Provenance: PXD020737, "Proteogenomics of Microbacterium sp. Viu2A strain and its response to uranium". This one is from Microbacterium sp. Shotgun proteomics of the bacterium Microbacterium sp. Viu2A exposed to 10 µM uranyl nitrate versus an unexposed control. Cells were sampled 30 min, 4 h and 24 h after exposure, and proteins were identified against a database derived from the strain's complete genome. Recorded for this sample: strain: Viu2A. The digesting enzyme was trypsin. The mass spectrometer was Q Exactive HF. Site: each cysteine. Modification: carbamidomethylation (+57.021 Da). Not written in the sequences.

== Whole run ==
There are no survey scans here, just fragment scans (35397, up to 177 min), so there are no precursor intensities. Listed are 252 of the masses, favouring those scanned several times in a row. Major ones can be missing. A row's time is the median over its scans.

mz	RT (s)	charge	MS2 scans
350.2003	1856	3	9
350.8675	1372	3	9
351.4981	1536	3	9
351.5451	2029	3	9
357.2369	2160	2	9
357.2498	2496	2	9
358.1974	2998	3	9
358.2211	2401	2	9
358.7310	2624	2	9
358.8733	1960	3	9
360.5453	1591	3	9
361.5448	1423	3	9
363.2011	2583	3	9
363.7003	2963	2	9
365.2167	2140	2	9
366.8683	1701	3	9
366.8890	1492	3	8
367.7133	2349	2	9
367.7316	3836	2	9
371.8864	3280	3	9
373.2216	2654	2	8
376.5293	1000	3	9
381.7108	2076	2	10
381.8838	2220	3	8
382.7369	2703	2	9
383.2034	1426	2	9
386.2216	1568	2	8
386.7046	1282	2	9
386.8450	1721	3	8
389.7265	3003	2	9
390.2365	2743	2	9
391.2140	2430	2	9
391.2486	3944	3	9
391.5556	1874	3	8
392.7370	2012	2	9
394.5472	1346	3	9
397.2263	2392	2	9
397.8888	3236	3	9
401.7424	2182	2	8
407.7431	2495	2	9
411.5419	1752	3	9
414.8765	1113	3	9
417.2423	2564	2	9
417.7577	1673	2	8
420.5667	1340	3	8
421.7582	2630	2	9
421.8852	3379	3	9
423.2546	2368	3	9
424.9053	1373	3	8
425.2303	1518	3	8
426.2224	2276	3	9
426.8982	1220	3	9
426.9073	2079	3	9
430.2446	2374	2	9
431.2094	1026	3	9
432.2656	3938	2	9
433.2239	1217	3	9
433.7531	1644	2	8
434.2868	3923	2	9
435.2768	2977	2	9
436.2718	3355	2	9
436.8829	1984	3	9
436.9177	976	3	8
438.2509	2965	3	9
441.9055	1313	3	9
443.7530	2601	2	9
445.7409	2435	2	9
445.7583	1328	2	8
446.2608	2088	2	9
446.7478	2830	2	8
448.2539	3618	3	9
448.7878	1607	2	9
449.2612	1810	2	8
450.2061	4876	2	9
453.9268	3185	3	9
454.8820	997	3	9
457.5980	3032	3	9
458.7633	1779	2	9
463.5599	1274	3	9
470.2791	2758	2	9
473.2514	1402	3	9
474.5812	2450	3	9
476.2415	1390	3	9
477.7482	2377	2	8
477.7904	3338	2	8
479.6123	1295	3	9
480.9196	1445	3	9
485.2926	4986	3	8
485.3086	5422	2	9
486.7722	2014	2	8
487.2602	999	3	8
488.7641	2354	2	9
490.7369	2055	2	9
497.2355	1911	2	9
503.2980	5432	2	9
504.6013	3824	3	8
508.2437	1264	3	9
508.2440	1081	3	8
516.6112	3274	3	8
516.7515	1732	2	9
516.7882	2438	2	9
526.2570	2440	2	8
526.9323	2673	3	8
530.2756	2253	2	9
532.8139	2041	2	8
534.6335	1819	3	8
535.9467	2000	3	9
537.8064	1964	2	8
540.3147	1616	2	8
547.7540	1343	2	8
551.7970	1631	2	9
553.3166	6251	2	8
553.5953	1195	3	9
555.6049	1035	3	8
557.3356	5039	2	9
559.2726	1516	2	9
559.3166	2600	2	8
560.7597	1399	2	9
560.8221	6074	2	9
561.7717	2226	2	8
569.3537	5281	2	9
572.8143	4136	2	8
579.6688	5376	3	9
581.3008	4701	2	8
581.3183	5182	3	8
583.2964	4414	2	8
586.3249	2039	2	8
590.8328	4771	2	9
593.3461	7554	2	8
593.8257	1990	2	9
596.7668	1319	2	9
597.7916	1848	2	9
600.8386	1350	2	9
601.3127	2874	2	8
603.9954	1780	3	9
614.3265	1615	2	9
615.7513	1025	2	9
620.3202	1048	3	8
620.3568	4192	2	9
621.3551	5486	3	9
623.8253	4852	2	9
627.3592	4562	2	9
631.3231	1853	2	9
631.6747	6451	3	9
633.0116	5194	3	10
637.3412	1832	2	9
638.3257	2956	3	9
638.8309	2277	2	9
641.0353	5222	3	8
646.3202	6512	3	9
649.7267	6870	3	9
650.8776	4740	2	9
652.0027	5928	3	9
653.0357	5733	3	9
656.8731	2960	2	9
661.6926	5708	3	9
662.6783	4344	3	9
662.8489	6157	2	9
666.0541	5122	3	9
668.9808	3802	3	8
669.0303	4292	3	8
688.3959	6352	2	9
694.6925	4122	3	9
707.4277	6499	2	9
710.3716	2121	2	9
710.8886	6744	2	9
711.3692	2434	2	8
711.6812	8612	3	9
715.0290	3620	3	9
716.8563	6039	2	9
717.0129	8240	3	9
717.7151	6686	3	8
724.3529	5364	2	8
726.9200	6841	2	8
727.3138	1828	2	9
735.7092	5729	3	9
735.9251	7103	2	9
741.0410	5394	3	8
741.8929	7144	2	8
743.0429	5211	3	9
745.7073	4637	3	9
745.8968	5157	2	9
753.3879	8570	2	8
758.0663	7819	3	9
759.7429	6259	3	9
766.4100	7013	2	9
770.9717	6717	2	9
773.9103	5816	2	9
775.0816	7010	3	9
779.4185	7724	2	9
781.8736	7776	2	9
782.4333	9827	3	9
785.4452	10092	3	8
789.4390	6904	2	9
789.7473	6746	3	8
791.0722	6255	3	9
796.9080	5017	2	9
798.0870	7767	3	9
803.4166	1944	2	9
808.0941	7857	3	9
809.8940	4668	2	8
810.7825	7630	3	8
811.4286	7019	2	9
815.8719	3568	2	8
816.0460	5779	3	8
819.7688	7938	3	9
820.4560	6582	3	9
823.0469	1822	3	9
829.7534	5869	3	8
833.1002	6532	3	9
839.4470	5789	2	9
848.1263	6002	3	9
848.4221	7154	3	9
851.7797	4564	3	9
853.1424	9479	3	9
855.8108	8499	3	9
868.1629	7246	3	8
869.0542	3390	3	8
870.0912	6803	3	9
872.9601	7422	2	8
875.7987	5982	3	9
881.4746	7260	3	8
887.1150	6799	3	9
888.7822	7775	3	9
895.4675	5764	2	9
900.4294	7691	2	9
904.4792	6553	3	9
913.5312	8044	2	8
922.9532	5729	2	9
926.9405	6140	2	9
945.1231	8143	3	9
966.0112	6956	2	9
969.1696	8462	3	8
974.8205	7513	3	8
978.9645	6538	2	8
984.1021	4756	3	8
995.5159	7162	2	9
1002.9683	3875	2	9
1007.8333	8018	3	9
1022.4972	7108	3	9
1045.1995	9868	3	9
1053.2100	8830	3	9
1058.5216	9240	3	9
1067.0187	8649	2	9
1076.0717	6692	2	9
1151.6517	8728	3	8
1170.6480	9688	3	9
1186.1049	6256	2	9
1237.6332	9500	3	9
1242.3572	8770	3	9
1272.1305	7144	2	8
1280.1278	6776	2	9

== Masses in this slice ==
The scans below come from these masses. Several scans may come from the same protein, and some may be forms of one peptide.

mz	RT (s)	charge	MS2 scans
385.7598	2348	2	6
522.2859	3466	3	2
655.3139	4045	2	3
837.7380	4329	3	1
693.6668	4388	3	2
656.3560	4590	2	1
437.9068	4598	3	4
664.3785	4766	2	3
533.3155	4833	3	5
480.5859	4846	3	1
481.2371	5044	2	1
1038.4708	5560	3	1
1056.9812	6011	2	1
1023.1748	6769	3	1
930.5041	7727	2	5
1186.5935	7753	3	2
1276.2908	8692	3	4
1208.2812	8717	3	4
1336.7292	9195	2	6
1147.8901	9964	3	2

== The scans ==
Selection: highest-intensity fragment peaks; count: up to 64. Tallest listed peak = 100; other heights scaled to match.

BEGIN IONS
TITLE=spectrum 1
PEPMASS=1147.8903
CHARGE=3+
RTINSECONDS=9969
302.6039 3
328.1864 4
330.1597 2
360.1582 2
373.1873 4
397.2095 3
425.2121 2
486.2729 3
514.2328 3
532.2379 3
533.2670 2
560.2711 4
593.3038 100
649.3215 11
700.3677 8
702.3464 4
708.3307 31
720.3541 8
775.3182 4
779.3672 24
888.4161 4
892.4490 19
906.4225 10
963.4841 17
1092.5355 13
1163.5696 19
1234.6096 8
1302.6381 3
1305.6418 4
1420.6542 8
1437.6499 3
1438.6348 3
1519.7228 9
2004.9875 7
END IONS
Interpretation: DVISYAAGEPDFATPQFIVDAAAEALADPASYR (99%)
Ions assigned:
328.1864: b3
373.1873: internal PQF
397.2095: b4-H2O
425.2121: y3
486.2729: internal PQFI
532.2379: internal PDFAT
560.2711: b5-H2O
593.3038: y5
649.3215: b6
700.3677: internal PQFIVD
702.3464: b7-H2O
708.3307: y6
720.3541: b7
779.3672: y7
888.4161: b9-H2O
892.4490: y8
906.4225: b9
963.4841: y9
1092.5355: y10
1163.5696: y11
1234.6096: y12
1305.6418: y13
1420.6542: y14
1437.6499: b14
1519.7228: y15
2004.9875: y19

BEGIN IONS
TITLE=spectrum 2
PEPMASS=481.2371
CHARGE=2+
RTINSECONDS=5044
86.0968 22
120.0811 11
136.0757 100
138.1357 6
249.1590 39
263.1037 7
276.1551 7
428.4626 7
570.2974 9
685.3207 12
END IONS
Interpretation: YLDFFEK (99%)
Ions assigned:
86.0968: imm. L/I
120.0811: imm. F
136.0757: imm. Y
249.1590: a2
263.1037: internal DF
276.1551: y2
570.2974: y4
685.3207: y5

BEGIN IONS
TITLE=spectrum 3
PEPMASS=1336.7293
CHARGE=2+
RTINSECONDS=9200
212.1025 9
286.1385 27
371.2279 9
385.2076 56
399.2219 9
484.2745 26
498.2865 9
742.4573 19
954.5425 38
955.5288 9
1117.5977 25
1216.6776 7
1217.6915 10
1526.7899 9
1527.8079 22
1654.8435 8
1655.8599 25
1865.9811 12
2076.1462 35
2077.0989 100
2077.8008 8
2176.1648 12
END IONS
Interpretation: IDGLVVPNPLGAFYVYPDVQGLLGR (90%)
Ions assigned:
286.1385: b3
371.2279: a4
385.2076: internal DGLV
399.2219: b4
498.2865: b5
742.4573: y7
954.5425: y9
1117.5977: y10
1216.6776: y11
1217.6915: y11 iso1
1526.7899: y13
1654.8435: y15

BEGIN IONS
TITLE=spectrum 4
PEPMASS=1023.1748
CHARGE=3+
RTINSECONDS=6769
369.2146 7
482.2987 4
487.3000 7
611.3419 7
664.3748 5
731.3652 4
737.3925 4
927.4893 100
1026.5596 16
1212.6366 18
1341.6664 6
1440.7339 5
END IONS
Interpretation: TPIGLETAGPAHFGYDVEWVPVEDIAQR (90%)
Ions assigned:
369.2146: b4
482.2987: b5
487.3000: y4
611.3419: b6
731.3652: y6
927.4893: y8
1026.5596: y9
1212.6366: y10
1341.6664: y11
1440.7339: y12

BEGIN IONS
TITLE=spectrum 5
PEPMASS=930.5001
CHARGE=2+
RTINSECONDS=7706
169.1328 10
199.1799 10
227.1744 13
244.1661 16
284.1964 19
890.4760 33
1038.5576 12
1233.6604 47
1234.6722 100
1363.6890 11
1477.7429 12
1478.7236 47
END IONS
Interpretation: LLGVDEPVFPELFAASR (90%)
Ions assigned:
199.1799: a2
227.1744: b2
284.1964: b3
890.4760: y8
1233.6604: y11
1477.7429: y13

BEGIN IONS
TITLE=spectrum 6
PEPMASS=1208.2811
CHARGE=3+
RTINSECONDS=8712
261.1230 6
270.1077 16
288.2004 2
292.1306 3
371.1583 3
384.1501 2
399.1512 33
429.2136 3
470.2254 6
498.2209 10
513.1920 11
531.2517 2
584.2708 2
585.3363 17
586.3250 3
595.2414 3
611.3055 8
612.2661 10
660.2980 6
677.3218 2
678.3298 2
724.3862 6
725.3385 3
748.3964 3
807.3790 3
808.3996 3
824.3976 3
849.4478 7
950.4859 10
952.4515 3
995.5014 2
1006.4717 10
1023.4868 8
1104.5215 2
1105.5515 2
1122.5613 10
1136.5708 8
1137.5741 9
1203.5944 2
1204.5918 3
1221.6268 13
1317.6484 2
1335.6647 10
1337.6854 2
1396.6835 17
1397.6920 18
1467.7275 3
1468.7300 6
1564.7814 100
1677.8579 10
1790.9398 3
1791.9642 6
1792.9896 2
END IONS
Interpretation: QSVYQAFQAVVNPGDEVLLPAPYWTTYPEAIR (99%)
Ions assigned:
261.1230: internal PY
270.1077: internal PGD
288.2004: y2
292.1306: internal YQ
384.1501: internal NPGD
399.1512: internal PGDE
429.2136: internal PAPY
498.2209: internal PGDEV
585.3363: y5
611.3055: internal PGDEVL
660.2980: b6-NH3
677.3218: b6
748.3964: y6
807.3790: b7-NH3
824.3976: b7
849.4478: y7
950.4859: y8
952.4515: b8
1006.4717: b9-NH3
1023.4868: b9
1122.5613: b10
1136.5708: y9
1137.5741: y9 iso1
1203.5944: b11-H2O
1204.5918: b11-NH3
1221.6268: b11
1317.6484: b12-H2O
1335.6647: b12
1396.6835: y11
1397.6920: y11 iso1
1467.7275: y12
1564.7814: y13
1677.8579: y14
1790.9398: y15

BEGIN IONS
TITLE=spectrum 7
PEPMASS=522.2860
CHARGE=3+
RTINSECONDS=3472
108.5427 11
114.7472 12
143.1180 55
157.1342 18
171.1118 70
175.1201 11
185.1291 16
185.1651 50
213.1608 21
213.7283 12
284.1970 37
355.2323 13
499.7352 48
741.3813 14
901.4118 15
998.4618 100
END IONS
Interpretation: VAVIAIPCHDKWR (90%)
Ions assigned:
143.1180: a2
157.1342: internal IA-CO
171.1118: b2
175.1201: y1
185.1291: internal IA
185.1651: internal VI-CO
213.1608: internal VI
284.1970: internal AVI
355.2323: internal AVIA
499.7352: y7++
741.3813: y5
901.4118: y6
998.4618: y7

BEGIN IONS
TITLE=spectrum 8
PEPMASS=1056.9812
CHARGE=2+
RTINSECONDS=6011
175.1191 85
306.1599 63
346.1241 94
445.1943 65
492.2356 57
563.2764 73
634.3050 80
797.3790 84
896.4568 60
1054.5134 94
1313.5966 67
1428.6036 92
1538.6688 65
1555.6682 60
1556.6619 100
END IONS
Interpretation: VTEDIQDEEGTVYAAWMR (99%)
Ions assigned:
175.1191: y1
306.1599: y2
346.1241: internal TED
445.1943: b4
492.2356: y3
563.2764: y4
634.3050: y5
797.3790: y6
896.4568: y7
1054.5134: y9
1538.6688: y13-NH3
1555.6682: y13
1556.6619: y13 iso1

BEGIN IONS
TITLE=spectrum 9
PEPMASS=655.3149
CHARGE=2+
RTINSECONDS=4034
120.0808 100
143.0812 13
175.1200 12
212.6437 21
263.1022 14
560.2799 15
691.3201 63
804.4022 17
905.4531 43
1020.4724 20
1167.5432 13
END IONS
Interpretation: AAFDTLMQEQR (99%)
Ions assigned:
120.0808: imm. F
143.0812: b2
175.1200: y1
263.1022: internal FD
560.2799: y4
691.3201: y5
804.4022: y6
905.4531: y7
1020.4724: y8
1167.5432: y9

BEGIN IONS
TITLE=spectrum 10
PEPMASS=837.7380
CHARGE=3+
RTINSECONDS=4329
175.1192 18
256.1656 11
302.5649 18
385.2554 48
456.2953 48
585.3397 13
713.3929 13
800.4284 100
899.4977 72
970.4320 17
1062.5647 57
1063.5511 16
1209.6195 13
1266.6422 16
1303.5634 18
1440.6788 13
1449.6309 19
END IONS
Interpretation: THRDDMTLTSSGFYVSQEAPIR (99%)
Ions assigned:
175.1192: y1
385.2554: y3
456.2953: y4
585.3397: y5
713.3929: y6
800.4284: y7
899.4977: y8
970.4320: b8
1062.5647: y9
1209.6195: y10
1266.6422: y11
1449.6309: b13

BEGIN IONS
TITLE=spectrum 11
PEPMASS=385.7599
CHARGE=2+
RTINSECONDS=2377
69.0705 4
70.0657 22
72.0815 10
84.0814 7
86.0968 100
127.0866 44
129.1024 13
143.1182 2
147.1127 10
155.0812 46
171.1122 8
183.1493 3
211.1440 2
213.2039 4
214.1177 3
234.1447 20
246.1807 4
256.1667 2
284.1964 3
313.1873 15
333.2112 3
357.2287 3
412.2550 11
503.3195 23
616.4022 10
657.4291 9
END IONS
Interpretation: LAVAGIVK (80%) / IGGVVVVK (10%)
Ions assigned (top candidate):
72.0815: imm. V
84.0814: imm. K-NH3
86.0968: imm. L/I
129.1024: y1-H2O
147.1127: y1
246.1807: y2
284.1964: b3
412.2550: b5
657.4291: y7

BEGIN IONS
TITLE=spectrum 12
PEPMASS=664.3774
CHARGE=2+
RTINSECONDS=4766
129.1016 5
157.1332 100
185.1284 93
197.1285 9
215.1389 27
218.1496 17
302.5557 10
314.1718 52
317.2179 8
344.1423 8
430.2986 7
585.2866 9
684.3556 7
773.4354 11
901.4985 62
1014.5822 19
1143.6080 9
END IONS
Interpretation: ALEIGADEVLVAK (99%)
Ions assigned:
129.1016: y1-H2O
157.1332: a2
185.1284: b2
218.1496: y2
314.1718: b3
317.2179: y3
344.1423: internal DEV
430.2986: y4
773.4354: y7
901.4985: y9
1014.5822: y10

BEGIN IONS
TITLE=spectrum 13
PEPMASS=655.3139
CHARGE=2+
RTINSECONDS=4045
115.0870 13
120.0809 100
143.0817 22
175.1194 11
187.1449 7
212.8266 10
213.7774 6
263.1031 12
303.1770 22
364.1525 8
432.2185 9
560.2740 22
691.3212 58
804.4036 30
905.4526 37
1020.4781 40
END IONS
The same precursor as scan 9 and at about the same time. Recurring here: scan 9's b2, y1, y4, y5, y6, y7 and y8.
Interpretation: AAFDTLMQEQR (99%)
Ions assigned:
115.0870: a2
120.0809: imm. F
143.0817: b2
175.1194: y1
263.1031: internal FD
303.1770: y2
364.1525: internal FDT
432.2185: y3
560.2740: y4
691.3212: y5
804.4036: y6
905.4526: y7
1020.4781: y8

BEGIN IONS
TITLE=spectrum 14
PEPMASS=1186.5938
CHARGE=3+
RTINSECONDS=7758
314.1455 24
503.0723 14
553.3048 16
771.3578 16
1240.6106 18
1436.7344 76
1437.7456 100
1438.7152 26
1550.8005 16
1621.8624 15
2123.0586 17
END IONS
Interpretation: AAGVLGGGGGGRDDVAQGGGADAAALPAALEAISQELHSA (60%)
Ions assigned:
314.1455: y3
771.3578: y7
1436.7344: y14
1437.7456: b34++
1438.7152: b17

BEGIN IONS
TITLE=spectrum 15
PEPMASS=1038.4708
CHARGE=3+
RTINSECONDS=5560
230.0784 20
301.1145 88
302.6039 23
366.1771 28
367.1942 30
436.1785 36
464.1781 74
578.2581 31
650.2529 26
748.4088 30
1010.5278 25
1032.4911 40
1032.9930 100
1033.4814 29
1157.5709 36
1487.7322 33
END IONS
Interpretation: ADNYWNTGQPGPGGPDSEIFFDRGPAYGK (90%)
Ions assigned:
230.0784: internal DN
301.1145: b3
366.1771: internal PGPGG
367.1942: y3
436.1785: a4
464.1781: b4
650.2529: b5
748.4088: y7
1032.4911: y20++
1157.5709: y10

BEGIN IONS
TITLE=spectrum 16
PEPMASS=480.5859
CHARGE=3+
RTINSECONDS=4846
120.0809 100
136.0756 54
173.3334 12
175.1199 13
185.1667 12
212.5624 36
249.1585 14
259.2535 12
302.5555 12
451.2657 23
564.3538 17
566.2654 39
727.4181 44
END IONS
Interpretation: HGVSNAFYLYLR (90%)
Ions assigned:
120.0809: imm. F
136.0756: imm. Y
175.1199: y1
451.2657: y3
564.3538: y4
566.2654: b6
727.4181: y5

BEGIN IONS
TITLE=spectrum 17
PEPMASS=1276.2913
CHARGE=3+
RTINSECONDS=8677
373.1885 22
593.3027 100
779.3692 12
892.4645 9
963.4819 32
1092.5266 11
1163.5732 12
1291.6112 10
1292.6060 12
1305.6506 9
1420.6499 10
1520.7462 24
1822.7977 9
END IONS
Relative to scan 1, this peptide measures about 385.20 Da heavier. The peaks in common include that scan's y5, y7, y8, y10, y11, y13 and y14. Shifted by that mass: that scan's b9 to 1291.6112 (b13 here).
Interpretation: AEGKDVISYAAGEPDFATPQFIVDAAAEALADPASYR (90%)
Ions assigned:
373.1885: internal PQF
593.3027: y5
779.3692: y7
892.4645: y8
963.4819: b9
1092.5266: y10
1163.5732: y11
1291.6112: b13
1292.6060: b13 iso1
1305.6506: y13
1420.6499: y14

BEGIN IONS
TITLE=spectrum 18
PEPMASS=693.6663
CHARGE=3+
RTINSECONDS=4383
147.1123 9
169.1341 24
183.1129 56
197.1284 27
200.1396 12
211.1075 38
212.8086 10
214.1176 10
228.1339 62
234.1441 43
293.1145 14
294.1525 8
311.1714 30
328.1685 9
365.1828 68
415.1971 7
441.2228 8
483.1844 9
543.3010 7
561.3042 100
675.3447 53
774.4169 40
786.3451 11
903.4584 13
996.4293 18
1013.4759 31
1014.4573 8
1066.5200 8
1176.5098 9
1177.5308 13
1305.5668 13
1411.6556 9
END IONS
Interpretation: LNFGVHSEEYEVNPVMSK (99%)
Ions assigned:
147.1123: y1
169.1341: internal PV-CO
197.1284: internal PV
200.1396: a2
211.1075: b2-NH3
214.1176: internal VN
228.1339: b2
234.1441: y2
293.1145: internal EY
294.1525: internal GVH
311.1714: internal VNP
328.1685: internal PVM
365.1828: y3
415.1971: b4-NH3
441.2228: internal FGVH
483.1844: internal HSEE
543.3010: y5-H2O
561.3042: y5
675.3447: y6
774.4169: y7
903.4584: y8
996.4293: b9-NH3
1013.4759: b9
1066.5200: y9
1305.5668: b11

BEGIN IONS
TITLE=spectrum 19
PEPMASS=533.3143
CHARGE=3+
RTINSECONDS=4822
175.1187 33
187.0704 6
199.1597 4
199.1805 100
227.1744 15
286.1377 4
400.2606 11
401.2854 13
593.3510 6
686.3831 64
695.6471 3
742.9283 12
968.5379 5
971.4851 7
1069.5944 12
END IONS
Interpretation: IIGEVTADRLEILR (90%)
Ions assigned:
175.1187: y1
187.0704: internal GE
199.1805: a2
227.1744: b2
286.1377: internal GEV
400.2606: y6++
401.2854: y3
593.3510: y10++
686.3831: y12++
742.9283: y13++
1069.5944: y9-NH3

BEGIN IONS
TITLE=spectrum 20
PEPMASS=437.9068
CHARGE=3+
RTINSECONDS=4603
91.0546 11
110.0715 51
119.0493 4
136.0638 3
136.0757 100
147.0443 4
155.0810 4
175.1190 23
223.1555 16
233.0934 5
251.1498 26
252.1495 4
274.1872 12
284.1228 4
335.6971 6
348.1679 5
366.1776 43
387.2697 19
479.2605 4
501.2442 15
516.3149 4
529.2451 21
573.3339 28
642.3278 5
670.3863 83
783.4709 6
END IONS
Interpretation: YDLHIPGELVR (99%)
Ions assigned:
110.0715: imm. H
136.0757: imm. Y
155.0810: internal PG
175.1190: y1
223.1555: internal LH-CO
251.1498: internal LH
274.1872: y2
284.1228: internal PGE
335.6971: y6++
366.1776: internal DLH
387.2697: y3
479.2605: internal DLHI
501.2442: a4
516.3149: y4
529.2451: b4
573.3339: y5
642.3278: b5
670.3863: y6
783.4709: y7

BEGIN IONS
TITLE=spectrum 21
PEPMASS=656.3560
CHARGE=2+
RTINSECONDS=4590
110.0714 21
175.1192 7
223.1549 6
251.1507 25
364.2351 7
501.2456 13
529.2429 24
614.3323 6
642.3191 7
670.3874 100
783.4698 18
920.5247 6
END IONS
The same neutral mass as scan 20, at another charge and at about the same time. Shared peaks include that scan's b4, b5, y1, y6 and y7.
Interpretation: YDLHIPGELVR (90%)
Ions assigned:
110.0714: imm. H
175.1192: y1
223.1549: internal LH-CO
251.1507: internal LH
364.2351: internal LHI
501.2456: a4
529.2429: b4
614.3323: a5
642.3191: b5
670.3874: y6
783.4698: y7
920.5247: y8

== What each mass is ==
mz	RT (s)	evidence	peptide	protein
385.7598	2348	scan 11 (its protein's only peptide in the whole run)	LAVAGIVK (uncertain)	GTP-binding protein (A0A2T7WF41), if the peptide is right (rests on one peptide)
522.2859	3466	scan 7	VAVIAIPCHDKWR	DUF917 domain-containing protein (A0AAD3X0E6)
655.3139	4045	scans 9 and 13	AAFDTLMQEQR	alaS
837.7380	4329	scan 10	THRDDMTLTSSGFYVSQEAPIR	hpaD
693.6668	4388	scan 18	LNFGVHSEEYEVNPVMSK	gltA
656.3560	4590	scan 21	YDLHIPGELVR	hpaD
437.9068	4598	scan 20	YDLHIPGELVR	hpaD
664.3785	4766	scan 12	ALEIGADEVLVAK	pyrH
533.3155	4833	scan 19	IIGEVTADRLEILR	guaA
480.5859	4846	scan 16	HGVSNAFYLYLR	hpaD
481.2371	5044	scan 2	YLDFFEK	alaS
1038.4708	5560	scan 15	ADNYWNTGQPGPGGPDSEIFFDRGPAYGK	alaS
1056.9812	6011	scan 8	VTEDIQDEEGTVYAAWMR	hpaD
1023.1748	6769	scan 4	TPIGLETAGPAHFGYDVEWVPVEDIAQR	DUF917 domain-containing protein (A0AAD3X0E6)
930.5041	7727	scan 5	LLGVDEPVFPELFAASR	alaS
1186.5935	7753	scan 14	AAGVLGGGGGGRDDVAQGGGADAAALPAALEAISQELHSA (uncertain)	alaS, if the peptide is right
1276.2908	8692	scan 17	AEGKDVISYAAGEPDFATPQFIVDAAAEALADPASYR	Aminotransferase (A0AAD3ZZ84)
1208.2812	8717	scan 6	QSVYQAFQAVVNPGDEVLLPAPYWTTYPEAIR	Aminotransferase (A0AAD3ZZ84)
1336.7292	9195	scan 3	IDGLVVPNPLGAFYVYPDVQGLLGR	Aminotransferase (A0AAD3ZZ84)
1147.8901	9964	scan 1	DVISYAAGEPDFATPQFIVDAAAEALADPASYR	Aminotransferase (A0AAD3ZZ84)

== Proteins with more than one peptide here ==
- Scans 1, 3, 6 and 17: 4 peptides of Aminotransferase (F6W70_03125, A0AAD3ZZ84, Microbacterium maritypicum). These scans cover residues 31-67, 106-137 and 315-339 of its 399 residues.
- Scans 2, 5, 9, 13 and 15: 4 peptides of Alanine--tRNA ligase (alaS, A0A4Y4BA70, Microbacterium maritypicum). These scans cover residues 10-16, 156-184, 320-336 and 423-433 of its 886 residues. Scan 14 may belong here too.
- Scans 4 and 7: 2 peptides of DUF917 domain-containing protein (F6W70_11215, A0AAD3X0E6, Microbacterium maritypicum). These scans cover residues 331-371 of its 382 residues.
- Scans 8, 10, 16, 20 and 21: 4 peptides of 3,4-dihydroxyphenylacetate 2,3-dioxygenase (hpaD, A0ACD4B909, Microbacterium maritypicum). These scans cover residues 2-23, 165-175, 200-217 and 271-282 of its 387 residues.